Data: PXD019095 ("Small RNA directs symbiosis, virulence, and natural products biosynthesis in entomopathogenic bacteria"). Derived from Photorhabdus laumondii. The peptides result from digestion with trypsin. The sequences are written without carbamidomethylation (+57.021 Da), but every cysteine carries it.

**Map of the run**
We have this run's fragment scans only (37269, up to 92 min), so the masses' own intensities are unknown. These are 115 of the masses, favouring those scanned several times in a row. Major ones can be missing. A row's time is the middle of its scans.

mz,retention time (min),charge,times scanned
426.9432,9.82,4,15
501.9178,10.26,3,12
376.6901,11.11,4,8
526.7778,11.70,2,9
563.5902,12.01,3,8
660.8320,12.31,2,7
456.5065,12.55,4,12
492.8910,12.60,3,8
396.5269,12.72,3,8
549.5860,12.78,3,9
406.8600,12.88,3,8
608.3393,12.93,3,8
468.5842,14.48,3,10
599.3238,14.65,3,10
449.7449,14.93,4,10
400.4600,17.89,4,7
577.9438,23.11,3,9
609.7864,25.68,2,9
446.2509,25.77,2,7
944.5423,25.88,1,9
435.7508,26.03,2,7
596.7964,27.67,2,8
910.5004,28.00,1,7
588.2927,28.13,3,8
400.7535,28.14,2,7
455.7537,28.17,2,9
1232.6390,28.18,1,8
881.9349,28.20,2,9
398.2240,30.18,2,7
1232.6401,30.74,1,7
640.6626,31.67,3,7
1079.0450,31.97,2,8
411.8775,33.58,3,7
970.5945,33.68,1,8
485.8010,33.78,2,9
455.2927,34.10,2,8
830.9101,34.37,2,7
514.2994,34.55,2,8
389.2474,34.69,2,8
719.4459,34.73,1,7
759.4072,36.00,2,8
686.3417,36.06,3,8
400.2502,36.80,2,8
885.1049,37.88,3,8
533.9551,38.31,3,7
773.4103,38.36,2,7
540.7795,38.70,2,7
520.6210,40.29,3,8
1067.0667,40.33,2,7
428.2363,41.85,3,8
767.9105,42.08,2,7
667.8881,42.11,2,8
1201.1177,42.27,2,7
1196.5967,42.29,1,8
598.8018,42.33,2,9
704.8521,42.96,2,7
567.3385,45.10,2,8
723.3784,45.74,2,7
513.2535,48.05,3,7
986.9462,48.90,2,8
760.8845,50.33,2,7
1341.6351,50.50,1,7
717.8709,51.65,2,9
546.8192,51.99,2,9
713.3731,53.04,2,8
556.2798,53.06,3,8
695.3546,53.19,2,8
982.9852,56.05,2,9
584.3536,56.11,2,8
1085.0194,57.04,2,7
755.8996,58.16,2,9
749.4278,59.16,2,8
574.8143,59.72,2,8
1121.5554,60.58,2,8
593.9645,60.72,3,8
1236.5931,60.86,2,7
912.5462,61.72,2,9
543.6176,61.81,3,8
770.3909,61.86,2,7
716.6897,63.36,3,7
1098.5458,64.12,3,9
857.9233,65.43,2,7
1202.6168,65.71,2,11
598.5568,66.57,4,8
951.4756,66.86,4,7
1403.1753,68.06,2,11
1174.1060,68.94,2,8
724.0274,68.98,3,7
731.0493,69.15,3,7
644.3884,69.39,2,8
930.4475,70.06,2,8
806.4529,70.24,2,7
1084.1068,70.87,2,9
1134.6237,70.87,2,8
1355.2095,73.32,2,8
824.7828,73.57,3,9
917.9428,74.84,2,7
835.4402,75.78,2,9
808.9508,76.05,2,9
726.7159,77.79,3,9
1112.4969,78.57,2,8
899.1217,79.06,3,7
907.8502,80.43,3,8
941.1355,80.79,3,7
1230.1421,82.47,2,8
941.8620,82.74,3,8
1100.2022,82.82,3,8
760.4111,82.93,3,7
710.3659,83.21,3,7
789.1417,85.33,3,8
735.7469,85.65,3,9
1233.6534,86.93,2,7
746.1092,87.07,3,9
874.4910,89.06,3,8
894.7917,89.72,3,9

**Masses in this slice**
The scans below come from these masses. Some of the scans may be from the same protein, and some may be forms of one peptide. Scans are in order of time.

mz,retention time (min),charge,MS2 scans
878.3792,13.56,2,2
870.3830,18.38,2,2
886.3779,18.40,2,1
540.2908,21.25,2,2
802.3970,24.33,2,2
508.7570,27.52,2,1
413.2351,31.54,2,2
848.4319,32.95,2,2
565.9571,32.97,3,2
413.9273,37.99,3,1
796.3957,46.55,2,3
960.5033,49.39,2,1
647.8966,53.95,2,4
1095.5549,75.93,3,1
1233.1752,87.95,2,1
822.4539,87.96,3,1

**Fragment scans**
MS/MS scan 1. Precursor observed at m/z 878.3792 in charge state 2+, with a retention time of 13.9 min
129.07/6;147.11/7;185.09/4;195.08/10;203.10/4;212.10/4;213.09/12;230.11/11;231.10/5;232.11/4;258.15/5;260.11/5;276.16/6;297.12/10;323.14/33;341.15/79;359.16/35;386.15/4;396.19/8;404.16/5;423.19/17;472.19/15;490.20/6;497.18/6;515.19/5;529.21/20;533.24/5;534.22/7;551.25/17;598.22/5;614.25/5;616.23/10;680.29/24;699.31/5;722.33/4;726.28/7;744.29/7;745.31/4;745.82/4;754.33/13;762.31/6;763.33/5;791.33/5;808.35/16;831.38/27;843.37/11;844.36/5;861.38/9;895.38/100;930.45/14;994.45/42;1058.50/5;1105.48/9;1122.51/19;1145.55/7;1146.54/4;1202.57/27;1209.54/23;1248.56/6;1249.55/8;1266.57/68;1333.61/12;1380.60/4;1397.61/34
Peak assignments:
| m/z | ion |
|---|---|
| 147.11 | y1 |
| 203.10 | a2 |
| 212.10 | int(TQ-H2O) |
| 213.09 | b2-H2O |
| 230.11 | int(TQ) |
| 231.10 | b2 |
| 232.11 | int(QM-CO) |
| 258.15 | y2-H2O |
| 260.11 | int(QM) |
| 276.16 | y2 |
| 341.15 | b3-H2O |
| 359.16 | b3 |
| 404.16 | int(QMGS) |
| 423.19 | y3 |
| 472.19 | b4-H2O |
| 490.20 | b4 |
| 529.21 | b5-H2O |
| 533.24 | y4-H2O |
| 534.22 | y4-NH3 |
| 551.25 | y4 |
| 680.29 | y5 |
| 699.31 | y12^2 |
| 744.29 | b7-H2O |
| 754.33 | y13-H2O^2 |
| 762.31 | b7 |
| 791.33 | y6-NH3 |
| 808.35 | y6 |
| 831.38 | y7-CH4SO |
| 843.37 | b8-H2O |
| 844.36 | b8-H2O M+1 |
| 861.38 | b8 |
| 895.38 | y7 |
| 930.45 | y8-CH4SO |
| 994.45 | y8 |
| 1058.50 | y9-CH4SO |
| 1105.48 | y9-NH3 |
| 1122.51 | y9 |
| 1145.55 | y10-CH4SO |
| 1146.54 | y10-CH4SO M+1 |
| 1202.57 | y11-CH4SO |
| 1209.54 | y10 |
| 1248.56 | y11-H2O |
| 1249.55 | y11-NH3 |
| 1266.57 | y11 |
| 1333.61 | y12-CH4SO |
| 1397.61 | y12 |
Best hit: ETQMGSQVSQEQM[+15.9949]EK
Probability correct: 99%
Source protein: Aldehyde dehydrogenase family protein (GPY51_05675, A0A6L9JKY3)

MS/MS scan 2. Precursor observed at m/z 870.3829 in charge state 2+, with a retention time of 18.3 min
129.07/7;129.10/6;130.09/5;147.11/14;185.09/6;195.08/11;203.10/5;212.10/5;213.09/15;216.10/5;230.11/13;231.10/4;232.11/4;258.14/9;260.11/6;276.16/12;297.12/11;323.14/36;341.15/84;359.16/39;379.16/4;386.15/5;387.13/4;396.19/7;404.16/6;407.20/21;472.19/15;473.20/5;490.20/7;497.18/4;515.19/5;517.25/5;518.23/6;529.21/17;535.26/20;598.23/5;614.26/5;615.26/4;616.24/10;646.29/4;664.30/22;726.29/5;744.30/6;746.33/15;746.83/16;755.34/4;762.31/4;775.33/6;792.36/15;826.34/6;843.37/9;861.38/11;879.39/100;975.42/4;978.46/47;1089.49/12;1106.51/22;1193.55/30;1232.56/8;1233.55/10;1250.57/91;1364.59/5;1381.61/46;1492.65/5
Relative to scan 1, the neutral mass is about 15.99 Da lighter. The peaks in common include scan 1's b2, b3, b4, b7, b8, y1 and y2. Shifted by that mass: that scan's y3 to 407.20, y4 to 535.26, y5 to 664.30, y6 to 792.36, y7 to 879.39.
Peak assignments:
| m/z | ion |
|---|---|
| 129.10 | y1-H2O |
| 130.09 | y1-NH3 |
| 147.11 | y1 |
| 203.10 | a2 |
| 212.10 | int(TQ-H2O) |
| 213.09 | b2-H2O |
| 216.10 | int(SQ) |
| 230.11 | int(TQ) |
| 231.10 | b2 |
| 232.11 | int(QM-CO) |
| 258.14 | y2-H2O |
| 260.11 | int(QM) |
| 276.16 | y2 |
| 341.15 | b3-H2O |
| 359.16 | b3 |
| 404.16 | int(QMGS) |
| 407.20 | y3 |
| 472.19 | b4-H2O |
| 473.20 | int(SQEQ) |
| 490.20 | b4 |
| 517.25 | y4-H2O |
| 518.23 | y4-NH3 |
| 529.21 | b5-H2O |
| 535.26 | y4 |
| 616.24 | b6-H2O |
| 646.29 | y5-H2O |
| 664.30 | y5 |
| 744.30 | b7-H2O |
| 746.33 | y13-H2O^2 |
| 746.83 | y13-NH3^2 |
| 755.34 | y13^2 |
| 762.31 | b7 |
| 775.33 | y6-NH3 |
| 792.36 | y6 |
| 843.37 | b8-H2O |
| 861.38 | b8 |
| 879.39 | y7 |
| 978.46 | y8 |
| 1089.49 | y9-NH3 |
| 1106.51 | y9 |
| 1193.55 | y10 |
| 1232.56 | y11-H2O |
| 1233.55 | y11-NH3 |
| 1250.57 | y11 |
| 1364.59 | y12-NH3 |
| 1381.61 | y12 |
| 1492.65 | y13-NH3 |
Best hit: ETQMGSQVSQEQMEK
Probability correct: 99%
Source protein: Aldehyde dehydrogenase family protein (GPY51_05675, A0A6L9JKY3)

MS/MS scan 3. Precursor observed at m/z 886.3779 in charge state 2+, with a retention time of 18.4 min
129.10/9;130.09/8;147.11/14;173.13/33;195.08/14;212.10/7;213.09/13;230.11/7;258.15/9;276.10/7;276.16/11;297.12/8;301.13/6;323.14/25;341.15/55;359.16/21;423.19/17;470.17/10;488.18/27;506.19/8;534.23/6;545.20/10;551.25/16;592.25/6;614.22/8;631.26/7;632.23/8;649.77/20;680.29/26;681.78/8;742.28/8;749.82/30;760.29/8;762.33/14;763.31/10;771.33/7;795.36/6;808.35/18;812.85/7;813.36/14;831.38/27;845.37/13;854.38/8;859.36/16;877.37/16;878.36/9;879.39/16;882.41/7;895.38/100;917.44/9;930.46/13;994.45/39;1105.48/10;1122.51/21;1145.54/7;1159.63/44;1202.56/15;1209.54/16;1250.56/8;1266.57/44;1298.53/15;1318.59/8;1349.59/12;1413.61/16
Relative to scan 1, this peptide measures about 16.00 Da heavier. Shared peaks include that scan's y4, y5, y6, y7, y8, y9, y10 and y11. Moved by the same mass: that scan's b4 to 506.19, b8 to 877.37, y12 to 1413.61.
Peak assignments:
| m/z | ion |
|---|---|
| 129.10 | y1-H2O |
| 130.09 | y1-NH3 |
| 147.11 | y1 |
| 212.10 | int(TQ-H2O) |
| 213.09 | b2-H2O |
| 230.11 | int(TQ) |
| 258.15 | y2-H2O |
| 276.10 | int(QM[+15.9949]) |
| 276.16 | y2 |
| 341.15 | b3-H2O |
| 359.16 | b3 |
| 423.19 | y3 |
| 488.18 | b4-H2O |
| 506.19 | b4 |
| 534.23 | y4-NH3 |
| 545.20 | b5-H2O |
| 551.25 | y4 |
| 632.23 | b6-H2O |
| 680.29 | y5 |
| 760.29 | b7-H2O |
| 762.33 | y13-H2O^2 |
| 771.33 | y13^2 |
| 808.35 | y6 |
| 812.85 | y14-H2O^2 |
| 813.36 | y14-H2O^2 M+1 |
| 831.38 | y7-CH4SO |
| 854.38 | parent-CH4SO^2 |
| 859.36 | b8-H2O |
| 877.37 | b8 |
| 878.36 | y7-NH3 |
| 895.38 | y7 |
| 930.46 | y8-CH4SO |
| 994.45 | y8 |
| 1105.48 | y9-NH3 |
| 1122.51 | y9 |
| 1145.54 | y10-CH4SO |
| 1202.56 | y11-CH4SO |
| 1209.54 | y10 |
| 1266.57 | y11 |
| 1349.59 | y12-CH4SO |
| 1413.61 | y12 |
Best hit: ETQM[+15.9949]GSQVSQEQM[+15.9949]EK
Probability correct: 99%
Source protein: Aldehyde dehydrogenase family protein (GPY51_05675, A0A6L9JKY3)

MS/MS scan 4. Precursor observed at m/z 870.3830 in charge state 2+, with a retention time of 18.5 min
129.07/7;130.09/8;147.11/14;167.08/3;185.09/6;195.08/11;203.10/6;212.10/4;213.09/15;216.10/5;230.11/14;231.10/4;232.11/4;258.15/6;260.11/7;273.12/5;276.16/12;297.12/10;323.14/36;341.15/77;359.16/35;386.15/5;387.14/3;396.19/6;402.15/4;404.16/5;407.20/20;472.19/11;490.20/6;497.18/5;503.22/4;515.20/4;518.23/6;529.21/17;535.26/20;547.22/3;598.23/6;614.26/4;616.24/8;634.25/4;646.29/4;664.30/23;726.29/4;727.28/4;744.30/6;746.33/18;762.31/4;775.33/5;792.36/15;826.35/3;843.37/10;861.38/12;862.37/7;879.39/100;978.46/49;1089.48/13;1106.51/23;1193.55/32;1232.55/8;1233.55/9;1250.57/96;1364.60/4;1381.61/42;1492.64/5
Same precursor as scan 2 and at about the same time. Shared peaks include that scan's y5, y6, y7, y8, y9, y10, y11 and y12.
Peak assignments:
| m/z | ion |
|---|---|
| 130.09 | y1-NH3 |
| 147.11 | y1 |
| 203.10 | a2 |
| 212.10 | int(TQ-H2O) |
| 213.09 | b2-H2O |
| 216.10 | int(SQ) |
| 230.11 | int(TQ) |
| 231.10 | b2 |
| 232.11 | int(QM-CO) |
| 258.15 | y2-H2O |
| 260.11 | int(QM) |
| 273.12 | int(GSQ) |
| 276.16 | y2 |
| 341.15 | b3-H2O |
| 359.16 | b3 |
| 404.16 | int(QMGS) |
| 407.20 | y3 |
| 472.19 | b4-H2O |
| 490.20 | b4 |
| 518.23 | y4-NH3 |
| 529.21 | b5-H2O |
| 535.26 | y4 |
| 547.22 | b5 |
| 616.24 | b6-H2O |
| 634.25 | b6 |
| 646.29 | y5-H2O |
| 664.30 | y5 |
| 744.30 | b7-H2O |
| 746.33 | y13-H2O^2 |
| 762.31 | b7 |
| 775.33 | y6-NH3 |
| 792.36 | y6 |
| 843.37 | b8-H2O |
| 861.38 | b8 |
| 862.37 | y7-NH3 |
| 879.39 | y7 |
| 978.46 | y8 |
| 1089.48 | y9-NH3 |
| 1106.51 | y9 |
| 1193.55 | y10 |
| 1232.55 | y11-H2O |
| 1233.55 | y11-NH3 |
| 1250.57 | y11 |
| 1364.60 | y12-NH3 |
| 1381.61 | y12 |
| 1492.64 | y13-NH3 |
Best hit: ETQMGSQVSQEQMEK
Probability correct: 99%
Source protein: Aldehyde dehydrogenase family protein (GPY51_05675, A0A6L9JKY3)

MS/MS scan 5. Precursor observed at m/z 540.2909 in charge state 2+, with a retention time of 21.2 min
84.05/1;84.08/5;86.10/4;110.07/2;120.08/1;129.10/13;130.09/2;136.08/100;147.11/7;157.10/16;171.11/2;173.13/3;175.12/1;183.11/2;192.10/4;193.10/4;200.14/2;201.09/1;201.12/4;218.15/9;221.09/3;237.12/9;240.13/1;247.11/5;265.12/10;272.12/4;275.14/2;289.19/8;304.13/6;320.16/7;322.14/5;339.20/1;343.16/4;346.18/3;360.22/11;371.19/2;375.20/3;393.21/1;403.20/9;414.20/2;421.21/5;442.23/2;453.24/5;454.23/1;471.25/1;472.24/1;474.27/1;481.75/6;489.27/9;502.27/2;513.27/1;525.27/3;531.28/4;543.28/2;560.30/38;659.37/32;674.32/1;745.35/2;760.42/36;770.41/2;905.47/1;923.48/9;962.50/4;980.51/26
Peak assignments:
| m/z | ion |
|---|---|
| 84.05 | E-H2O immonium |
| 84.08 | K-NH3 immonium |
| 129.10 | a2 |
| 130.09 | y1-NH3 |
| 136.08 | Y immonium |
| 147.11 | y1 |
| 157.10 | b2 |
| 171.11 | int(VA) |
| 193.10 | int(GY-CO) |
| 200.14 | y2-H2O |
| 201.09 | int(AE) |
| 201.12 | y2-NH3 |
| 218.15 | y2 |
| 221.09 | int(GY) |
| 237.12 | int(YT-CO) |
| 247.11 | int(YT-H2O) |
| 265.12 | int(YT) |
| 272.12 | int(AEA) |
| 289.19 | y3 |
| 304.13 | int(GYT-H2O) |
| 320.16 | b3 |
| 322.14 | int(GYT) |
| 343.16 | int(AEAA) |
| 360.22 | y4 |
| 371.19 | int(VAEA) |
| 393.21 | a4 |
| 403.20 | b4-H2O |
| 421.21 | b4 |
| 453.24 | y9-H2O^2 |
| 471.25 | y5-H2O |
| 472.24 | y5-NH3 |
| 481.75 | y10-H2O^2 |
| 489.27 | y5 |
| 502.27 | b5-H2O |
| 531.28 | parent-H2O^2 |
| 543.28 | y6-NH3 |
| 560.30 | y6 |
| 659.37 | y7 |
| 760.42 | y8 |
| 905.47 | y9-H2O |
| 923.48 | y9 |
| 962.50 | y10-H2O |
| 980.51 | y10 |
Best hit: VGYTVAEAAAK
Probability correct: 99%
Source protein: Aldehyde dehydrogenase family protein (GPY51_05675, A0A6L9JKY3)

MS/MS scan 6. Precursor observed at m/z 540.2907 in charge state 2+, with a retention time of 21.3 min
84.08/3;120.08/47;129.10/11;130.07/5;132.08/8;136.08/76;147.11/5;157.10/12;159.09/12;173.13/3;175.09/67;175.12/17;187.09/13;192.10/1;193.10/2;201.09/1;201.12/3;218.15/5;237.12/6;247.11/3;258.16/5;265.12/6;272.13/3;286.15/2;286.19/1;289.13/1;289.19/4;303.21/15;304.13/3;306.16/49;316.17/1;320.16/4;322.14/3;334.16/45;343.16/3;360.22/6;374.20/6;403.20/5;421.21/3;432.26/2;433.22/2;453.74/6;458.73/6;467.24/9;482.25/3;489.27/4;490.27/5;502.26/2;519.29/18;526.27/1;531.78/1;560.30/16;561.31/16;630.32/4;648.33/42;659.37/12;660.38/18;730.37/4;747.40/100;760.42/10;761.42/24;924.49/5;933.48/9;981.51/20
The same precursor as scan 5 and at about the same time. Recurring here: scan 5's y1, y2, y3, y4, y5, y6, y7 and y8.
Peak assignments:
| m/z | ion |
|---|---|
| 84.08 | K-NH3 immonium |
| 129.10 | a2 |
| 136.08 | Y immonium |
| 147.11 | y1 |
| 157.10 | b2 |
| 201.12 | y2-NH3 |
| 218.15 | y2 |
| 272.13 | int(AEA) |
| 289.19 | y3 |
| 304.13 | int(GYT-H2O) |
| 320.16 | b3 |
| 322.14 | int(GYT) |
| 343.16 | int(AEAA) |
| 360.22 | y4 |
| 403.20 | b4-H2O |
| 421.21 | b4 |
| 489.27 | y5 |
| 502.26 | b5-H2O |
| 560.30 | y6 |
| 659.37 | y7 |
| 760.42 | y8 |
Best hit: VGYTVAEAAAK
Probability correct: 99%
Source protein: Aldehyde dehydrogenase family protein (GPY51_05675, A0A6L9JKY3)
Further peaks fit a co-eluting peptide: FWVESEKR (2+, m/z 540.78): y1 175.12, y2 303.21, b2 334.16, y3 432.26, b3 433.22, y4 519.29, y5 648.33, y6 747.40, y7 933.48

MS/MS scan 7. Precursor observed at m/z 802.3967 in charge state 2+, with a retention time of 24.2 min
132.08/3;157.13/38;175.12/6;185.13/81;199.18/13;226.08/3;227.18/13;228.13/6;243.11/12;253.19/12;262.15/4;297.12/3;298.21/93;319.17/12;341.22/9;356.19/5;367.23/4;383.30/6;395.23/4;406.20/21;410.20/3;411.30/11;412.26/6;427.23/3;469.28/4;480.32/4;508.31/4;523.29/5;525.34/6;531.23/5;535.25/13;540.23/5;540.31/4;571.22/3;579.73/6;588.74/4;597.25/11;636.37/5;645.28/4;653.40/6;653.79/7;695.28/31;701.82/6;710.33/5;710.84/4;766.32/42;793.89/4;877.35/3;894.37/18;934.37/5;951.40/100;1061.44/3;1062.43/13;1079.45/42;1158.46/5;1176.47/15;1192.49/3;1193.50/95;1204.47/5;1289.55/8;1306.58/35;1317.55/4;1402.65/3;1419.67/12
Peak assignments:
| m/z | ion |
|---|---|
| 157.13 | a2 |
| 175.12 | y1 |
| 185.13 | b2 |
| 199.18 | int(IL-CO) |
| 227.18 | int(IL) |
| 228.13 | int(LN) |
| 243.11 | int(NQ) |
| 262.15 | y2 |
| 298.21 | b3 |
| 319.17 | y3 |
| 341.22 | int(LLN) |
| 356.19 | int(LNQ) |
| 383.30 | a4 |
| 406.20 | y4 |
| 411.30 | b4 |
| 469.28 | int(LLNQ) |
| 508.31 | b5-NH3 |
| 525.34 | b5 |
| 531.23 | y10-H2O^2 |
| 535.25 | y5 |
| 540.23 | y10^2 |
| 588.74 | y11-NH3^2 |
| 597.25 | y11^2 |
| 636.37 | b6-NH3 |
| 645.28 | y12-NH3^2 |
| 653.40 | b6 |
| 653.79 | y12^2 |
| 695.28 | y6 |
| 701.82 | y13-NH3^2 |
| 766.32 | y7 |
| 793.89 | parent-NH3^2 |
| 877.35 | y8-NH3 |
| 894.37 | y8 |
| 934.37 | y9-NH3 |
| 951.40 | y9 |
| 1061.44 | y10-H2O |
| 1062.43 | y10-NH3 |
| 1079.45 | y10 |
| 1176.47 | y11-NH3 |
| 1193.50 | y11 |
| 1289.55 | y12-NH3 |
| 1306.58 | y12 |
| 1402.65 | y13-NH3 |
| 1419.67 | y13 |
Best hit: AILLNQGQACESGSR
Probability correct: 99%
Source protein: Aldehyde dehydrogenase family protein (GPY51_05675, A0A6L9JKY3)

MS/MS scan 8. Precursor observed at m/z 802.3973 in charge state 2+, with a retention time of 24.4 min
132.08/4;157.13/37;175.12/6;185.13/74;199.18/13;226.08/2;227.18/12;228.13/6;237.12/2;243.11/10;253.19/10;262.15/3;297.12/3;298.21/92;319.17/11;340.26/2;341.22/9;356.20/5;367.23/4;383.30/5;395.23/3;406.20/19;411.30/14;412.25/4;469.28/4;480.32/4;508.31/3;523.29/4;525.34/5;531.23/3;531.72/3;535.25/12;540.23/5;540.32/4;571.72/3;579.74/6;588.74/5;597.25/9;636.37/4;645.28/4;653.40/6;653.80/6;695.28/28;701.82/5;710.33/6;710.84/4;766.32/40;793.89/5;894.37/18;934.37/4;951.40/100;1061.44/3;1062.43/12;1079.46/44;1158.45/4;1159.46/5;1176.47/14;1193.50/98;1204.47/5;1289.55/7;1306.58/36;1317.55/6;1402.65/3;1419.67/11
The same precursor as scan 7 and at about the same time. Recurring here: that scan's y9, y10, y10^2, y11, y11^2, y12, y12^2 and y13.
Peak assignments:
| m/z | ion |
|---|---|
| 157.13 | a2 |
| 175.12 | y1 |
| 185.13 | b2 |
| 199.18 | int(IL-CO) |
| 227.18 | int(IL) |
| 228.13 | int(LN) |
| 243.11 | int(NQ) |
| 262.15 | y2 |
| 298.21 | b3 |
| 319.17 | y3 |
| 340.26 | int(ILL) |
| 341.22 | int(LLN) |
| 356.20 | int(LNQ) |
| 383.30 | a4 |
| 406.20 | y4 |
| 411.30 | b4 |
| 469.28 | int(LLNQ) |
| 508.31 | b5-NH3 |
| 525.34 | b5 |
| 531.23 | y10-H2O^2 |
| 531.72 | y10-NH3^2 |
| 535.25 | y5 |
| 540.23 | y10^2 |
| 588.74 | y11-NH3^2 |
| 597.25 | y11^2 |
| 636.37 | b6-NH3 |
| 645.28 | y12-NH3^2 |
| 653.40 | b6 |
| 653.80 | y12^2 |
| 695.28 | y6 |
| 701.82 | y13-NH3^2 |
| 766.32 | y7 |
| 793.89 | parent-NH3^2 |
| 894.37 | y8 |
| 934.37 | y9-NH3 |
| 951.40 | y9 |
| 1061.44 | y10-H2O |
| 1062.43 | y10-NH3 |
| 1079.46 | y10 |
| 1176.47 | y11-NH3 |
| 1193.50 | y11 |
| 1289.55 | y12-NH3 |
| 1306.58 | y12 |
| 1402.65 | y13-NH3 |
| 1419.67 | y13 |
Best hit: AILLNQGQACESGSR
Probability correct: 99%
Source protein: Aldehyde dehydrogenase family protein (GPY51_05675, A0A6L9JKY3)

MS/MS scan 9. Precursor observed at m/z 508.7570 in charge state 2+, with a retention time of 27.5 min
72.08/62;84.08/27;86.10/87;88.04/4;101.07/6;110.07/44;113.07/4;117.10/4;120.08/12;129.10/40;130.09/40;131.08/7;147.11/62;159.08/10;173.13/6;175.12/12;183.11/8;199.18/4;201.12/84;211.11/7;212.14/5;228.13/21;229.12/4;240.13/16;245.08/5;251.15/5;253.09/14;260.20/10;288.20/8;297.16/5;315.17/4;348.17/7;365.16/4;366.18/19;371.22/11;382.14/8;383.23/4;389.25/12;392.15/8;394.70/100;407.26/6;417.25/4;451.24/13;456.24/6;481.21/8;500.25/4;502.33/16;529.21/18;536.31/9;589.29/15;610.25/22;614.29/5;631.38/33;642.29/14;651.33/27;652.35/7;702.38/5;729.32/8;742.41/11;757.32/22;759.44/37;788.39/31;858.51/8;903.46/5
Peak assignments:
| m/z | ion |
|---|---|
| 84.08 | K-NH3 immonium |
| 86.10 | L/I immonium |
| 88.04 | a1 |
| 110.07 | H immonium |
| 120.08 | F immonium |
| 129.10 | y1-H2O |
| 130.09 | y1-NH3 |
| 147.11 | y1 |
| 201.12 | a2 |
| 211.11 | b2-H2O |
| 229.12 | b2 |
| 245.08 | int(DE) |
| 251.15 | int(IH) |
| 253.09 | int(HD) |
| 260.20 | y2 |
| 348.17 | b3-H2O |
| 366.18 | b3 |
| 382.14 | int(HDE) |
| 392.15 | int(DEF) |
| 394.70 | y6^2 |
| 407.26 | y3 |
| 451.24 | y7^2 |
| 481.21 | b4 |
| 529.21 | int(HDEF) |
| 536.31 | y4 |
| 610.25 | b5 |
| 651.33 | y5 |
| 652.35 | y5 M+1 |
| 729.32 | a6 |
| 757.32 | b6 |
| 788.39 | y6 |
Best hit: DIHDEFLK
Probability correct: 99%
Source protein: Aldehyde dehydrogenase family protein (GPY51_05675, A0A6L9JKY3)
Further peaks fit a co-eluting peptide: GTVQEITLR (2+, m/z 508.79): b2 159.08, y1 175.12, y2 288.20, y3 389.25, y4 502.33, y5 631.38, y6 759.44, y7 858.51

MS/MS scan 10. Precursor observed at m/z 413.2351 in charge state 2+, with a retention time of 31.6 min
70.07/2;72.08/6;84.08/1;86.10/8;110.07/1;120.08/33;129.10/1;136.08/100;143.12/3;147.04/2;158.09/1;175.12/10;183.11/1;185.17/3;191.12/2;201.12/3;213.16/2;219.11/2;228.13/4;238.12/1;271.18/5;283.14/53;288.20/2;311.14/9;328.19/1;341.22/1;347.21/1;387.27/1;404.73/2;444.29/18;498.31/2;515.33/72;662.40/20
Peak assignments:
| m/z | ion |
|---|---|
| 72.08 | V immonium |
| 86.10 | L/I immonium |
| 120.08 | F immonium |
| 136.08 | Y immonium |
| 158.09 | y1-NH3 |
| 175.12 | y1 |
| 185.17 | int(VI-CO) |
| 191.12 | int(FA-CO) |
| 213.16 | int(VI) |
| 219.11 | int(FA) |
| 228.13 | int(AGV) |
| 271.18 | y2-NH3 |
| 283.14 | a2 |
| 288.20 | y2 |
| 311.14 | b2 |
| 341.22 | int(AGVI) |
| 387.27 | y3 |
| 404.73 | parent-NH3^2 |
| 444.29 | y4 |
| 498.31 | y5-NH3 |
| 515.33 | y5 |
| 662.40 | y6 |
Best hit: YFAGVIR
Probability correct: 99%
Source protein: Aldehyde dehydrogenase family protein (GPY51_05675, A0A6L9JKY3)

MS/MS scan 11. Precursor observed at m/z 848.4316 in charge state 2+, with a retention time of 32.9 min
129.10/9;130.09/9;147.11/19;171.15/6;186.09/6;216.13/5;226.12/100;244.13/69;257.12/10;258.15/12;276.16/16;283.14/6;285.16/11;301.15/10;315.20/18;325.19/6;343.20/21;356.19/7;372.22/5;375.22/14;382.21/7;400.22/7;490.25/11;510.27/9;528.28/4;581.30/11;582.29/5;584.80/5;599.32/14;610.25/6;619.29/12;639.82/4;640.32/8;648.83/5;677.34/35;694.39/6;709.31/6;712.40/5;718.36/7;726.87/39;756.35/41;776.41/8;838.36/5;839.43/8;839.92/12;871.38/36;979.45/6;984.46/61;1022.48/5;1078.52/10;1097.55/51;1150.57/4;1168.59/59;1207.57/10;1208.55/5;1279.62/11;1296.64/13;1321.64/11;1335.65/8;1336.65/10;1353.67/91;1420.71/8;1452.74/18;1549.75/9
Peak assignments:
| m/z | ion |
|---|---|
| 129.10 | y1-H2O |
| 130.09 | y1-NH3 |
| 147.11 | y1 |
| 186.09 | int(GQ) |
| 216.13 | a3 |
| 226.12 | b3-H2O |
| 244.13 | b3 |
| 257.12 | int(GQA) |
| 258.15 | y2-H2O |
| 276.16 | y2 |
| 285.16 | int(VGQ) |
| 315.20 | a4 |
| 325.19 | b4-H2O |
| 343.20 | b4 |
| 356.19 | int(VGQA) |
| 372.22 | a5 |
| 375.22 | y3 |
| 382.21 | b5-H2O |
| 400.22 | b5 |
| 490.25 | y4 |
| 510.27 | b6-H2O |
| 528.28 | b6 |
| 581.30 | b7-H2O |
| 582.29 | b7-NH3 |
| 584.80 | y10^2 |
| 599.32 | b7 |
| 619.29 | y5 |
| 639.82 | y11-H2O^2 |
| 640.32 | y11-NH3^2 |
| 648.83 | y11^2 |
| 677.34 | y12^2 |
| 694.39 | b8-H2O |
| 712.40 | b8 |
| 718.36 | y13-NH3^2 |
| 726.87 | y13^2 |
| 756.35 | y6 |
| 776.41 | y14^2 |
| 839.43 | parent-H2O^2 |
| 839.92 | parent-NH3^2 |
| 871.38 | y7 |
| 984.46 | y8 |
| 1097.55 | y9 |
| 1150.57 | y10-H2O |
| 1168.59 | y10 |
| 1279.62 | y11-NH3 |
| 1296.64 | y11 |
| 1321.64 | b13 |
| 1335.65 | y12-H2O |
| 1336.65 | y12-NH3 |
| 1353.67 | y12 |
| 1420.71 | b14 |
| 1452.74 | y13 |
| 1549.75 | b15 |
Best hit: GSVVGQAILDHEDVEK
Probability correct: 99%
Source protein: Aldehyde dehydrogenase family protein (GPY51_05675, A0A6L9JKY3)

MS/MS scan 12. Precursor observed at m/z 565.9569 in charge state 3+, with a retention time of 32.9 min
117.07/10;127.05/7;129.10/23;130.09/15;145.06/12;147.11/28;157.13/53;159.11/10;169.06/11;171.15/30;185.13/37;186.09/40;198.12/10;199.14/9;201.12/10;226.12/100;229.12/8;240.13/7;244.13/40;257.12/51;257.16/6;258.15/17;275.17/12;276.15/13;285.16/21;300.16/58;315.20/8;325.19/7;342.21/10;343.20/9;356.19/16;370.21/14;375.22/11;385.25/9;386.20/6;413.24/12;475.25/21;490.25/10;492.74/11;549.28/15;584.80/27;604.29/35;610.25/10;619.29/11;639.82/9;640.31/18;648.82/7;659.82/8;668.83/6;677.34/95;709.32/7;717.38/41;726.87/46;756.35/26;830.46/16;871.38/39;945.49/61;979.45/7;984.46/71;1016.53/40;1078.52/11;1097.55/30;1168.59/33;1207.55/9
The same neutral mass as scan 11, at another charge and at about the same time. Shared peaks include that scan's y7, y8, y9, y10, y10^2, y11^2, y12^2 and y13^2.
Peak assignments:
| m/z | ion |
|---|---|
| 117.07 | a2 |
| 127.05 | b2-H2O |
| 129.10 | y1-H2O |
| 130.09 | y1-NH3 |
| 145.06 | b2 |
| 147.11 | y1 |
| 171.15 | int(VV-CO) |
| 186.09 | int(GQ) |
| 199.14 | int(VV) |
| 201.12 | int(LD-CO) |
| 226.12 | b3-H2O |
| 229.12 | int(LD) |
| 244.13 | b3 |
| 257.12 | int(GQA) |
| 258.15 | y2-H2O |
| 276.15 | y2 |
| 285.16 | int(VGQ) |
| 315.20 | a4 |
| 325.19 | b4-H2O |
| 343.20 | b4 |
| 356.19 | int(VGQA) |
| 370.21 | int(GQAI) |
| 375.22 | y3 |
| 490.25 | y4 |
| 492.74 | y8^2 |
| 549.28 | y9^2 |
| 584.80 | y10^2 |
| 619.29 | y5 |
| 639.82 | y11-H2O^2 |
| 640.31 | y11-NH3^2 |
| 648.82 | y11^2 |
| 668.83 | y12-NH3^2 |
| 677.34 | y12^2 |
| 726.87 | y13^2 |
| 756.35 | y6 |
| 871.38 | y7 |
| 984.46 | y8 |
| 1097.55 | y9 |
| 1168.59 | y10 |
Best hit: GSVVGQAILDHEDVEK
Probability correct: 99%
Source protein: Aldehyde dehydrogenase family protein (GPY51_05675, A0A6L9JKY3)
Further peaks fit a co-eluting peptide: IADLLEAEQK (2+, m/z 565.31): b2 185.13, y2 275.17, b3 300.16, b4 413.24, y4 475.25, y5 604.29, y6 717.38, y7 830.46, y8 945.49, y9 1016.53

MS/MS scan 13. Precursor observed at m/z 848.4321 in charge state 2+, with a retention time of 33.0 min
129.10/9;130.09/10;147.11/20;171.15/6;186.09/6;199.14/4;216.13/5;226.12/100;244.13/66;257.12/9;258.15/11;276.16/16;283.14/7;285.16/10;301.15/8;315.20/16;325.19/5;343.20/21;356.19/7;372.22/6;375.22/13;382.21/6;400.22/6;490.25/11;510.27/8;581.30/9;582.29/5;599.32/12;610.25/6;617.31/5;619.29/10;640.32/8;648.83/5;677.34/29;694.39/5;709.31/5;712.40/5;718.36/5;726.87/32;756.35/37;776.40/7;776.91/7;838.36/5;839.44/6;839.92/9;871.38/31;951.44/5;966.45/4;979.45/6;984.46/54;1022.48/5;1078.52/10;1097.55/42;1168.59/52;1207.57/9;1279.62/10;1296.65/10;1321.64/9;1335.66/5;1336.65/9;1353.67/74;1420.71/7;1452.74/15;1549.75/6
The same neutral mass as scan 12, in a different charge state and at about the same time. Shared peaks include that scan's y6, y7, y8, y9, y10, y11^2, y12^2 and y13^2.
Peak assignments:
| m/z | ion |
|---|---|
| 129.10 | y1-H2O |
| 130.09 | y1-NH3 |
| 147.11 | y1 |
| 171.15 | int(VV-CO) |
| 186.09 | int(GQ) |
| 199.14 | int(VV) |
| 216.13 | a3 |
| 226.12 | b3-H2O |
| 244.13 | b3 |
| 257.12 | int(GQA) |
| 258.15 | y2-H2O |
| 276.16 | y2 |
| 285.16 | int(VGQ) |
| 315.20 | a4 |
| 325.19 | b4-H2O |
| 343.20 | b4 |
| 356.19 | int(VGQA) |
| 372.22 | a5 |
| 375.22 | y3 |
| 382.21 | b5-H2O |
| 400.22 | b5 |
| 490.25 | y4 |
| 510.27 | b6-H2O |
| 581.30 | b7-H2O |
| 582.29 | b7-NH3 |
| 599.32 | b7 |
| 619.29 | y5 |
| 640.32 | y11-NH3^2 |
| 648.83 | y11^2 |
| 677.34 | y12^2 |
| 694.39 | b8-H2O |
| 712.40 | b8 |
| 718.36 | y13-NH3^2 |
| 726.87 | y13^2 |
| 756.35 | y6 |
| 776.40 | y14^2 |
| 776.91 | y14^2 M+1 |
| 839.92 | parent-NH3^2 |
| 871.38 | y7 |
| 966.45 | y8-H2O |
| 984.46 | y8 |
| 1097.55 | y9 |
| 1168.59 | y10 |
| 1279.62 | y11-NH3 |
| 1296.65 | y11 |
| 1321.64 | b13 |
| 1335.66 | y12-H2O |
| 1353.67 | y12 |
| 1420.71 | b14 |
| 1452.74 | y13 |
| 1549.75 | b15 |
Best hit: GSVVGQAILDHEDVEK
Probability correct: 99%
Source protein: Aldehyde dehydrogenase family protein (GPY51_05675, A0A6L9JKY3)

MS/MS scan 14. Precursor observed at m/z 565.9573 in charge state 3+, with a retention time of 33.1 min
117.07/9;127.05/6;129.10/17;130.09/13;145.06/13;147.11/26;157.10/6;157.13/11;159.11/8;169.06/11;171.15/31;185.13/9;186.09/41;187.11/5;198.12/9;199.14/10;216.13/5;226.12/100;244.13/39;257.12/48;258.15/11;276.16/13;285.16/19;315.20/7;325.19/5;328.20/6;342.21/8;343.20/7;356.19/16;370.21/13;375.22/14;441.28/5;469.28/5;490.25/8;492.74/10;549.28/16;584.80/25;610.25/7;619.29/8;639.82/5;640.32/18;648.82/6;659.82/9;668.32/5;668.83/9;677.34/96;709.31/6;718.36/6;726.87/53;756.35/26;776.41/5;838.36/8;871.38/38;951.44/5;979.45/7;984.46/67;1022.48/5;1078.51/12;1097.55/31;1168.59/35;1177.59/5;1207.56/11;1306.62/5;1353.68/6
Same neutral mass as scan 13, at another charge and at about the same time. Recurring here: scan 13's y7, y8, y9, y10, y11^2, y12^2, y13^2 and y14^2.
Peak assignments:
| m/z | ion |
|---|---|
| 117.07 | a2 |
| 127.05 | b2-H2O |
| 129.10 | y1-H2O |
| 130.09 | y1-NH3 |
| 145.06 | b2 |
| 147.11 | y1 |
| 157.10 | int(VG) |
| 157.13 | int(AI-CO) |
| 159.11 | int(SV-CO) |
| 171.15 | int(VV-CO) |
| 185.13 | int(AI) |
| 186.09 | int(GQ) |
| 187.11 | int(SV) |
| 199.14 | int(VV) |
| 216.13 | a3 |
| 226.12 | b3-H2O |
| 244.13 | b3 |
| 257.12 | int(GQA) |
| 258.15 | y2-H2O |
| 276.16 | y2 |
| 285.16 | int(VGQ) |
| 315.20 | a4 |
| 325.19 | b4-H2O |
| 343.20 | b4 |
| 356.19 | int(VGQA) |
| 370.21 | int(GQAI) |
| 375.22 | y3 |
| 490.25 | y4 |
| 492.74 | y8^2 |
| 549.28 | y9^2 |
| 584.80 | y10^2 |
| 619.29 | y5 |
| 639.82 | y11-H2O^2 |
| 640.32 | y11-NH3^2 |
| 648.82 | y11^2 |
| 668.83 | y12-NH3^2 |
| 677.34 | y12^2 |
| 718.36 | y13-NH3^2 |
| 726.87 | y13^2 |
| 756.35 | y6 |
| 776.41 | y14^2 |
| 871.38 | y7 |
| 984.46 | y8 |
| 1097.55 | y9 |
| 1168.59 | y10 |
Best hit: GSVVGQAILDHEDVEK
Probability correct: 99%
Source protein: Aldehyde dehydrogenase family protein (GPY51_05675, A0A6L9JKY3)

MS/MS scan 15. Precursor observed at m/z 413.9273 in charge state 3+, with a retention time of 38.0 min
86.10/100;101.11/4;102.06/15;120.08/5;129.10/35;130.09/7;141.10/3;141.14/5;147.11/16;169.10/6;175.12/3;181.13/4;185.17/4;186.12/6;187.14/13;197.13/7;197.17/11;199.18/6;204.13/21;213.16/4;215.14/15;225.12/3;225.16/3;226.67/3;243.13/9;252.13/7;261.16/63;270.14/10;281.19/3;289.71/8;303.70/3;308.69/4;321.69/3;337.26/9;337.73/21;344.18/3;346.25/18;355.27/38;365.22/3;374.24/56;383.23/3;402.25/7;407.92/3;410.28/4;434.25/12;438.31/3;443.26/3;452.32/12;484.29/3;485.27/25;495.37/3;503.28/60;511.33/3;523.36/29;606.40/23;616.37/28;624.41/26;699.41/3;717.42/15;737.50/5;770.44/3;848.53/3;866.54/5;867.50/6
Peak assignments:
| m/z | ion |
|---|---|
| 86.10 | L/I immonium |
| 101.11 | a1 |
| 102.06 | E immonium |
| 129.10 | y1-H2O |
| 130.09 | y1-NH3 |
| 141.10 | int(PA-CO) |
| 147.11 | y1 |
| 169.10 | int(PA) |
| 186.12 | y2-H2O |
| 187.14 | int(TL-CO) |
| 197.13 | int(TL-H2O) |
| 204.13 | y2 |
| 215.14 | int(TL) |
| 225.12 | int(LE-H2O) |
| 225.16 | b2-NH3 |
| 226.67 | b4^2 |
| 243.13 | int(LE) |
| 252.13 | int(PAT-H2O) |
| 261.16 | y3 |
| 270.14 | int(PAT) |
| 303.70 | b6-H2O^2 |
| 308.69 | y6^2 |
| 337.26 | b3-H2O |
| 344.18 | int(TLE) |
| 355.27 | b3 |
| 374.24 | y4 |
| 383.23 | int(IPAT) |
| 407.92 | parent-H2O^3 |
| 434.25 | y9-H2O^2 |
| 443.26 | y9^2 |
| 452.32 | b4 |
| 485.27 | y5-H2O |
| 495.37 | a5 |
| 503.28 | y5 |
| 523.36 | b5 |
| 606.40 | b6-H2O |
| 616.37 | y6 |
| 624.41 | b6 |
| 699.41 | y7-H2O |
| 717.42 | y7 |
| 737.50 | b7 |
| 770.44 | y8-H2O |
| 848.53 | b8-H2O |
| 866.54 | b8 |
| 867.50 | y9-H2O |
Best hit: KLIPATLELGGK
Probability correct: 99%
Source protein: Aldehyde dehydrogenase family protein (GPY51_05675, A0A6L9JKY3)

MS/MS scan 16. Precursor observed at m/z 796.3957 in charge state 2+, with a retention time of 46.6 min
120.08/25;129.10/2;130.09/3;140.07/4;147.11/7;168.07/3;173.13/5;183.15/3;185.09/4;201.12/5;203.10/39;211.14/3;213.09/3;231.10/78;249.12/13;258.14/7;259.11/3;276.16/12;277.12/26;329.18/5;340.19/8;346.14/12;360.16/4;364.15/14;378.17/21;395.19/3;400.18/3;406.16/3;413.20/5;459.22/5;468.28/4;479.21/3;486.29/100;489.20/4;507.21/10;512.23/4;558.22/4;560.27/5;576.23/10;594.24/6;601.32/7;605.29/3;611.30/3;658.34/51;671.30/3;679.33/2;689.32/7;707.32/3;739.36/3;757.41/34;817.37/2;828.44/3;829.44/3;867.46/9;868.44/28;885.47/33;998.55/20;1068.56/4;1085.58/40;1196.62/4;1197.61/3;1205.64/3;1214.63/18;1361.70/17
Peak assignments:
| m/z | ion |
|---|---|
| 120.08 | F immonium |
| 129.10 | y1-H2O |
| 130.09 | y1-NH3 |
| 147.11 | y1 |
| 173.13 | int(SI-CO) |
| 183.15 | int(PL-CO) |
| 201.12 | int(SI) |
| 203.10 | a2 |
| 211.14 | int(PL) |
| 213.09 | b2-H2O |
| 231.10 | b2 |
| 249.12 | int(EF-CO) |
| 258.14 | y2-H2O |
| 259.11 | int(EF-H2O) |
| 276.16 | y2 |
| 277.12 | int(EF) |
| 329.18 | int(SIQ) |
| 340.19 | int(PLE) |
| 346.14 | int(FES-H2O) |
| 360.16 | b3-H2O |
| 364.15 | int(FES) |
| 378.17 | b3 |
| 400.18 | int(QVGD) |
| 406.16 | int(EFE) |
| 468.28 | y4-H2O |
| 479.21 | a4 |
| 486.29 | y4 |
| 489.20 | b4-H2O |
| 507.21 | b4 |
| 576.23 | b5-H2O |
| 594.24 | b5 |
| 601.32 | y5 |
| 658.34 | y6 |
| 679.33 | a6 |
| 689.32 | b6-H2O |
| 707.32 | b6 |
| 757.41 | y7 |
| 817.37 | b7-H2O |
| 867.46 | y8-H2O |
| 868.44 | y8-NH3 |
| 885.47 | y8 |
| 998.55 | y9 |
| 1068.56 | y10-NH3 |
| 1085.58 | y10 |
| 1196.62 | y11-H2O |
| 1197.61 | y11-NH3 |
| 1214.63 | y11 |
| 1361.70 | y12 |
Best hit: TEFESIQVGDPLEK
Probability correct: 99%
Source protein: Aldehyde dehydrogenase family protein (GPY51_05675, A0A6L9JKY3)

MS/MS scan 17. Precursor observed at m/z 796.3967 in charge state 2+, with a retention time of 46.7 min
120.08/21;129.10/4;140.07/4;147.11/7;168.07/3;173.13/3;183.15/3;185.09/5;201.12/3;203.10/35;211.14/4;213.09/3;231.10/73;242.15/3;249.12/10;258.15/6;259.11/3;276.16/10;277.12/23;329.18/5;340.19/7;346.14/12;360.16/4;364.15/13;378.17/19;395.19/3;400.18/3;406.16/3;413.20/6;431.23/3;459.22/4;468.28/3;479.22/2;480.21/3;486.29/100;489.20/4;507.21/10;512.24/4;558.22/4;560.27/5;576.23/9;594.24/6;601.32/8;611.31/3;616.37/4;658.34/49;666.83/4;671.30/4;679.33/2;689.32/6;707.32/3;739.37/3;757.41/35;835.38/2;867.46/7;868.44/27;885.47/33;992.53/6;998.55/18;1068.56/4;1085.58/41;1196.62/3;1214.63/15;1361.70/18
The same precursor as scan 16 and at about the same time. Recurring here: that scan's y5, y6, y7, y8, y9, y10, y11 and y12.
Peak assignments:
| m/z | ion |
|---|---|
| 120.08 | F immonium |
| 129.10 | y1-H2O |
| 147.11 | y1 |
| 173.13 | int(SI-CO) |
| 183.15 | int(PL-CO) |
| 201.12 | int(SI) |
| 203.10 | a2 |
| 211.14 | int(PL) |
| 213.09 | b2-H2O |
| 231.10 | b2 |
| 242.15 | int(IQ) |
| 249.12 | int(EF-CO) |
| 258.15 | y2-H2O |
| 259.11 | int(EF-H2O) |
| 276.16 | y2 |
| 277.12 | int(EF) |
| 329.18 | int(SIQ) |
| 340.19 | int(PLE) |
| 346.14 | int(FES-H2O) |
| 360.16 | b3-H2O |
| 364.15 | int(FES) |
| 378.17 | b3 |
| 400.18 | int(QVGD) |
| 406.16 | int(EFE) |
| 468.28 | y4-H2O |
| 479.22 | a4 |
| 486.29 | y4 |
| 489.20 | b4-H2O |
| 507.21 | b4 |
| 576.23 | b5-H2O |
| 594.24 | b5 |
| 601.32 | y5 |
| 658.34 | y6 |
| 679.33 | a6 |
| 689.32 | b6-H2O |
| 707.32 | b6 |
| 757.41 | y7 |
| 835.38 | b7 |
| 867.46 | y8-H2O |
| 868.44 | y8-NH3 |
| 885.47 | y8 |
| 998.55 | y9 |
| 1068.56 | y10-NH3 |
| 1085.58 | y10 |
| 1196.62 | y11-H2O |
| 1214.63 | y11 |
| 1361.70 | y12 |
Best hit: TEFESIQVGDPLEK
Probability correct: 99%
Source protein: Aldehyde dehydrogenase family protein (GPY51_05675, A0A6L9JKY3)

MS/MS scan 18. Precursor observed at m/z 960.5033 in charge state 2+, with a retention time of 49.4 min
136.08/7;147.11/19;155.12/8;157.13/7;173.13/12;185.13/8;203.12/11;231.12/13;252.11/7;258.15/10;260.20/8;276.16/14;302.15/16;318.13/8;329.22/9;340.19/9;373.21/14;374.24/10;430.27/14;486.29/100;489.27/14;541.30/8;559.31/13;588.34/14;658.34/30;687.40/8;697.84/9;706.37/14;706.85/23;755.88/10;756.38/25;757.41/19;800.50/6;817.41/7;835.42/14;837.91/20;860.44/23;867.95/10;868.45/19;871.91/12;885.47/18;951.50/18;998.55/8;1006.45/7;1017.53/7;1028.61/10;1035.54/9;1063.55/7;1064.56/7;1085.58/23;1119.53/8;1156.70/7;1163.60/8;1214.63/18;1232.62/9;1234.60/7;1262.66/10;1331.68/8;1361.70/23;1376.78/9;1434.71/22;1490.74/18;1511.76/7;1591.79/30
Relative to scan 17, the neutral mass is about 328.21 Da heavier. Shared peaks include scan 17's y4, y6, y7, y8, y9, y10, y11 and y12. Moved by the same mass: scan 17's b2 to 559.31 (b5 here), b4 to 835.42 (b7 here), b6 to 1035.54 (b9 here), b7 to 1163.60 (b10 here).
Peak assignments:
| m/z | ion |
|---|---|
| 147.11 | y1 |
| 173.13 | a2 |
| 258.15 | y2-H2O |
| 276.16 | y2 |
| 329.22 | b3 |
| 340.19 | int(PLE) |
| 430.27 | b4 |
| 486.29 | y4 |
| 541.30 | b5-H2O |
| 559.31 | b5 |
| 658.34 | y6 |
| 757.41 | y7 |
| 817.41 | b7-H2O |
| 835.42 | b7 |
| 860.44 | y15^2 |
| 868.45 | y8-NH3 |
| 885.47 | y8 |
| 951.50 | parent-H2O^2 |
| 998.55 | y9 |
| 1017.53 | b9-H2O |
| 1035.54 | b9 |
| 1085.58 | y10 |
| 1163.60 | b10 |
| 1214.63 | y11 |
| 1262.66 | b11 |
| 1361.70 | y12 |
| 1434.71 | b13 |
| 1490.74 | y13 |
| 1591.79 | y14 |
Best hit: SLKTEFESIQVGDPLEK
Probability correct: 99%
Source protein: Aldehyde dehydrogenase family protein (GPY51_05675, A0A6L9JKY3)
Further peaks fit a co-eluting peptide: ALNDEGYKDILVVDNLK (2+, m/z 960.01): b2 185.13, y2 260.20, y3 374.24, y4 489.27, y5 588.34, y6 687.40, y7 800.50, b9 1006.45, y9 1028.61, b10 1119.53, y10 1156.70, b11 1232.62, b12 1331.68, y12 1376.78

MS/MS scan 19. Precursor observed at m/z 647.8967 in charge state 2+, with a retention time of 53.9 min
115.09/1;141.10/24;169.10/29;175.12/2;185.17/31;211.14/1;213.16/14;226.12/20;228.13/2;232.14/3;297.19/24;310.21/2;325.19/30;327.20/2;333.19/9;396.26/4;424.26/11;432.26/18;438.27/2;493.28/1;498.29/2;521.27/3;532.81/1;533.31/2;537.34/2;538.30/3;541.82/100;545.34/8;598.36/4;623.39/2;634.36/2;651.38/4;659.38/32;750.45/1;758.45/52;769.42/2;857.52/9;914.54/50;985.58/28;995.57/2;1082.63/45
Peak assignments:
| m/z | ion |
|---|---|
| 141.10 | int(PA-CO) |
| 169.10 | int(PA) |
| 175.12 | y1 |
| 185.17 | a2 |
| 211.14 | int(LP) |
| 213.16 | b2 |
| 226.12 | int(PAG) |
| 228.13 | int(NI) |
| 232.14 | y2 |
| 310.21 | b3 |
| 325.19 | int(PAGV) |
| 327.20 | int(VNI) |
| 333.19 | y3 |
| 424.26 | int(PAGVV) |
| 432.26 | y4 |
| 438.27 | b5 |
| 532.81 | y11-H2O^2 |
| 533.31 | y11-NH3^2 |
| 537.34 | b6 |
| 538.30 | int(PAGVVN) |
| 541.82 | y11^2 |
| 545.34 | y5 |
| 598.36 | y12^2 |
| 659.38 | y6 |
| 750.45 | b8 |
| 758.45 | y7 |
| 857.52 | y8 |
| 914.54 | y9 |
| 985.58 | y10 |
| 1082.63 | y11 |
Best hit: VLPAGVVNIVTGR
Probability correct: 99%
Source protein: Aldehyde dehydrogenase family protein (GPY51_05675, A0A6L9JKY3)

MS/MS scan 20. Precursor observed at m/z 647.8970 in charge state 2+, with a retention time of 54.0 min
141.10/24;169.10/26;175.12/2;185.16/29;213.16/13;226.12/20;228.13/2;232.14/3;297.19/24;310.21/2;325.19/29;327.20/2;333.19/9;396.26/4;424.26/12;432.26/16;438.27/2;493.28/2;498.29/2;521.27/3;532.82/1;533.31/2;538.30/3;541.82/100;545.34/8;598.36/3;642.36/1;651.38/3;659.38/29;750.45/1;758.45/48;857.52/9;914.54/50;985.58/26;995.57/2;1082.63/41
Same precursor as scan 19 and at about the same time. Shared peaks include scan 19's y6, y7, y8, y9, y10, y11, y11^2 and y12^2.
Peak assignments:
| m/z | ion |
|---|---|
| 141.10 | int(PA-CO) |
| 169.10 | int(PA) |
| 175.12 | y1 |
| 185.16 | a2 |
| 213.16 | b2 |
| 226.12 | int(PAG) |
| 228.13 | int(NI) |
| 232.14 | y2 |
| 310.21 | b3 |
| 325.19 | int(PAGV) |
| 327.20 | int(VNI) |
| 333.19 | y3 |
| 424.26 | int(PAGVV) |
| 432.26 | y4 |
| 438.27 | b5 |
| 532.82 | y11-H2O^2 |
| 538.30 | int(PAGVVN) |
| 541.82 | y11^2 |
| 545.34 | y5 |
| 598.36 | y12^2 |
| 642.36 | y6-NH3 |
| 659.38 | y6 |
| 750.45 | b8 |
| 758.45 | y7 |
| 857.52 | y8 |
| 914.54 | y9 |
| 985.58 | y10 |
| 1082.63 | y11 |
Best hit: VLPAGVVNIVTGR
Probability correct: 99%
Source protein: Aldehyde dehydrogenase family protein (GPY51_05675, A0A6L9JKY3)

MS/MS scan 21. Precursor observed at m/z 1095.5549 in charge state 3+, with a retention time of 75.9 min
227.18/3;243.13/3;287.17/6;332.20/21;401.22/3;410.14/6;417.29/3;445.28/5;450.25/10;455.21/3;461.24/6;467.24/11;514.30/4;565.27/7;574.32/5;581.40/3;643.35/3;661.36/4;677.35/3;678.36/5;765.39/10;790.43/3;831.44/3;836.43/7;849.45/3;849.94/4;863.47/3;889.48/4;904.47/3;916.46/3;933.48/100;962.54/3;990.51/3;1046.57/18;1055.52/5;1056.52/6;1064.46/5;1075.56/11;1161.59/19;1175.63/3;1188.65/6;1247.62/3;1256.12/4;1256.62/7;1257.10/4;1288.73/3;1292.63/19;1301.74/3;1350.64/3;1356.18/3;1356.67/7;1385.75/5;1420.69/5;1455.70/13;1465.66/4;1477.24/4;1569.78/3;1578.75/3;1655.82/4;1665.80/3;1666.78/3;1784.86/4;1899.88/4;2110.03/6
Peak assignments:
| m/z | ion |
|---|---|
| 227.18 | int(IL) |
| 243.13 | int(LE) |
| 287.17 | int(TGK) |
| 332.20 | b3 |
| 410.14 | int(YMD) |
| 417.29 | a4 |
| 445.28 | b4 |
| 450.25 | y3 |
| 455.21 | int(PLN[+0.9840]E) |
| 467.24 | y8^2 |
| 565.27 | y4 |
| 574.32 | b5 |
| 643.35 | b6-H2O |
| 661.36 | b6 |
| 678.36 | y5 |
| 765.39 | y6 |
| 836.43 | y7 |
| 849.94 | b16-H2O^2 |
| 889.48 | b8 |
| 916.46 | y8-NH3 |
| 933.48 | y8 |
| 990.51 | b9 |
| 1046.57 | y9 |
| 1055.52 | y18^2 |
| 1161.59 | y10 |
| 1175.63 | b11 |
| 1256.12 | y22^2 |
| 1256.62 | y22^2 M+1 |
| 1257.10 | y22^2 M+2 |
| 1292.63 | y11 |
| 1356.18 | y24^2 |
| 1356.67 | y24^2 M+1 |
| 1420.69 | y25^2 |
| 1455.70 | y12 |
| 1477.24 | y26^2 |
| 1655.82 | y14 |
| 1784.86 | y15 |
| 1899.88 | y16 |
| 2110.03 | y18 |
Best hit: FAILESLDTGKPLN[+0.9840]ESLYMDLPASIDQFR
Probability correct: 98%
Source protein: Aldehyde dehydrogenase family protein (GPY51_05675, A0A6L9JKY3)

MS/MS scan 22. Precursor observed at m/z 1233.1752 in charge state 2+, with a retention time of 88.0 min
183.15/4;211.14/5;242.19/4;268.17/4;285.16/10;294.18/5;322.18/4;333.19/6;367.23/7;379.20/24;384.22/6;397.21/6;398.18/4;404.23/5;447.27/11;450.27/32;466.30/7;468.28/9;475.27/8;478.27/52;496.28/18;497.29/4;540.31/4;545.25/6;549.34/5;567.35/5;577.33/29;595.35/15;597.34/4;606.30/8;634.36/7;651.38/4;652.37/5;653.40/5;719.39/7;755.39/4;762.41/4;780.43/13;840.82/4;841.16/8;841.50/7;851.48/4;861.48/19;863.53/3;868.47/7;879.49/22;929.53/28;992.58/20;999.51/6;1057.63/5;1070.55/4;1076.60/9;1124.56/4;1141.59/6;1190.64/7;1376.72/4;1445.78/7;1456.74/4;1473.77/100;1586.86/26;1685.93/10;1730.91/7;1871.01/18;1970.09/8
Peak assignments:
| m/z | ion |
|---|---|
| 183.15 | int(PI-CO) |
| 211.14 | int(PI) |
| 268.17 | int(PIG) |
| 285.16 | int(VGQ) |
| 322.18 | b3-H2O |
| 333.19 | y2 |
| 367.23 | int(PIGV) |
| 379.20 | b4-H2O |
| 384.22 | int(VVGQ) |
| 397.21 | b4 |
| 398.18 | int(PWN) |
| 404.23 | y3 |
| 466.30 | int(PIGVV) |
| 468.28 | a5 |
| 475.27 | y4 |
| 478.27 | b5-H2O |
| 496.28 | b5 |
| 545.25 | int(PWNF) |
| 567.35 | a6 |
| 577.33 | b6-H2O |
| 595.35 | b6 |
| 597.34 | int(PLLMAA) |
| 606.30 | y5 |
| 634.36 | b7-H2O |
| 652.37 | b7 |
| 719.39 | y6 |
| 755.39 | int(PWNFPL) |
| 762.41 | b8-H2O |
| 780.43 | b8 |
| 861.48 | b9-H2O |
| 879.49 | b9 |
| 929.53 | y8 |
| 992.58 | b10 |
| 1076.60 | y9 |
| 1190.64 | y10 |
| 1376.72 | y11 |
| 1456.74 | y12-NH3 |
| 1473.77 | y12 |
| 1586.86 | y13 |
| 1685.93 | y14 |
| 1871.01 | y16 |
| 1970.09 | y17 |
Best hit: EPIGVVGQVIPWNFPLLMAAWK
Probability correct: 99%
Source protein: Aldehyde dehydrogenase family protein (GPY51_05675, A0A6L9JKY3)

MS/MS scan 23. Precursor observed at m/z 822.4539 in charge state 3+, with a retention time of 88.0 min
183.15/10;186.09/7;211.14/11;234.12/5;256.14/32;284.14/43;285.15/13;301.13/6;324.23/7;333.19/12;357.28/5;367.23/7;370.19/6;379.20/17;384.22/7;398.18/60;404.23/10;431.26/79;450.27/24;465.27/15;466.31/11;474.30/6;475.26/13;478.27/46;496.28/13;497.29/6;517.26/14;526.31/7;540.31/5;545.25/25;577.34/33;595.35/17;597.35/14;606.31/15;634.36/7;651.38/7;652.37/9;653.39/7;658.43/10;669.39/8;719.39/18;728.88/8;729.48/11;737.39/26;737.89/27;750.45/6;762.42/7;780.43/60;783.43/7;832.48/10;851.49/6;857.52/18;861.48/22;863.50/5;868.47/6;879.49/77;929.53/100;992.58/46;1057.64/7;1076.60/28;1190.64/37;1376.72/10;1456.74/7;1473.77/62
Same neutral mass as scan 22, in a different charge state and at about the same time. Shared peaks include scan 22's y4, y5, y6, y8, y9, y10, y11 and y12.
Peak assignments:
| m/z | ion |
|---|---|
| 183.15 | int(PI-CO) |
| 186.09 | int(GQ) |
| 211.14 | int(PI) |
| 256.14 | int(PW-CO) |
| 284.14 | int(PW) |
| 285.15 | int(VGQ) |
| 301.13 | int(WN) |
| 324.23 | int(PLL) |
| 333.19 | y2 |
| 367.23 | int(PIGV) |
| 379.20 | b4-H2O |
| 384.22 | int(VVGQ) |
| 398.18 | int(PWN) |
| 404.23 | y3 |
| 465.27 | y8^2 |
| 466.31 | int(PIGVV) |
| 475.26 | y4 |
| 478.27 | b5-H2O |
| 496.28 | b5 |
| 526.31 | int(PLLMA) |
| 545.25 | int(PWNF) |
| 577.34 | b6-H2O |
| 595.35 | b6 |
| 597.35 | int(PLLMAA) |
| 606.31 | y5 |
| 634.36 | b7-H2O |
| 652.37 | b7 |
| 719.39 | y6 |
| 728.88 | y12-NH3^2 |
| 737.39 | y12^2 |
| 737.89 | y12^2 M+1 |
| 762.42 | b8-H2O |
| 780.43 | b8 |
| 832.48 | y7 |
| 851.49 | a9 |
| 861.48 | b9-H2O |
| 879.49 | b9 |
| 929.53 | y8 |
| 992.58 | b10 |
| 1076.60 | y9 |
| 1190.64 | y10 |
| 1376.72 | y11 |
| 1456.74 | y12-NH3 |
| 1473.77 | y12 |
Best hit: EPIGVVGQVIPWNFPLLMAAWK
Probability correct: 99%
Source protein: Aldehyde dehydrogenase family protein (GPY51_05675, A0A6L9JKY3)
Further peaks fit a co-eluting peptide: LTYTGSLGEVMQESIQAALTVVR (3+, m/z 822.77): y4 474.30, y6 658.43, y8 857.52, y10 1057.64

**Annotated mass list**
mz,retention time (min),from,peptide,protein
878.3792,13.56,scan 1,ETQMGSQVSQEQM[+15.9949]EK,Aldehyde dehydrogenase family protein (A0A6L9JKY3)
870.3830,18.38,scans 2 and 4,ETQMGSQVSQEQMEK,Aldehyde dehydrogenase family protein (A0A6L9JKY3)
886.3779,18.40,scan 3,ETQM[+15.9949]GSQVSQEQM[+15.9949]EK,Aldehyde dehydrogenase family protein (A0A6L9JKY3)
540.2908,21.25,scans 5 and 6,VGYTVAEAAAK,Aldehyde dehydrogenase family protein (A0A6L9JKY3)
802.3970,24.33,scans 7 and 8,AILLNQGQACESGSR,Aldehyde dehydrogenase family protein (A0A6L9JKY3)
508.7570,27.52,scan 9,DIHDEFLK,Aldehyde dehydrogenase family protein (A0A6L9JKY3)
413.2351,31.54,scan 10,YFAGVIR,Aldehyde dehydrogenase family protein (A0A6L9JKY3)
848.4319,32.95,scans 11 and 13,GSVVGQAILDHEDVEK,Aldehyde dehydrogenase family protein (A0A6L9JKY3)
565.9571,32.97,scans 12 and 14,GSVVGQAILDHEDVEK,Aldehyde dehydrogenase family protein (A0A6L9JKY3)
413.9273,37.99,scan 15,KLIPATLELGGK,Aldehyde dehydrogenase family protein (A0A6L9JKY3)
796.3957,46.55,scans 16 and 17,TEFESIQVGDPLEK,Aldehyde dehydrogenase family protein (A0A6L9JKY3)
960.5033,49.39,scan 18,SLKTEFESIQVGDPLEK,Aldehyde dehydrogenase family protein (A0A6L9JKY3)
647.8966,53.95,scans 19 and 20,VLPAGVVNIVTGR,Aldehyde dehydrogenase family protein (A0A6L9JKY3)
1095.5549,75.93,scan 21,FAILESLDTGKPLN[+0.9840]ESLYMDLPASIDQFR,Aldehyde dehydrogenase family protein (A0A6L9JKY3)
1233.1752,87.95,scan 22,EPIGVVGQVIPWNFPLLMAAWK,Aldehyde dehydrogenase family protein (A0A6L9JKY3)
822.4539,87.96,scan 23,EPIGVVGQVIPWNFPLLMAAWK,Aldehyde dehydrogenase family protein (A0A6L9JKY3)

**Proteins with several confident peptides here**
- Scans 1, 2, 3, 4, 5, 6, 7, 8, 9, 10, 11, 12, 13, 14, 15, 16, 17, 18, 19, 20, 21, 22 and 23: 12 peptides of Aldehyde dehydrogenase family protein (GPY51_05675, A0A6L9JKY3). These scans cover residues 96-131, 151-172, 205-233, 242-264, 285-299 and 305-344 of its 494 residues.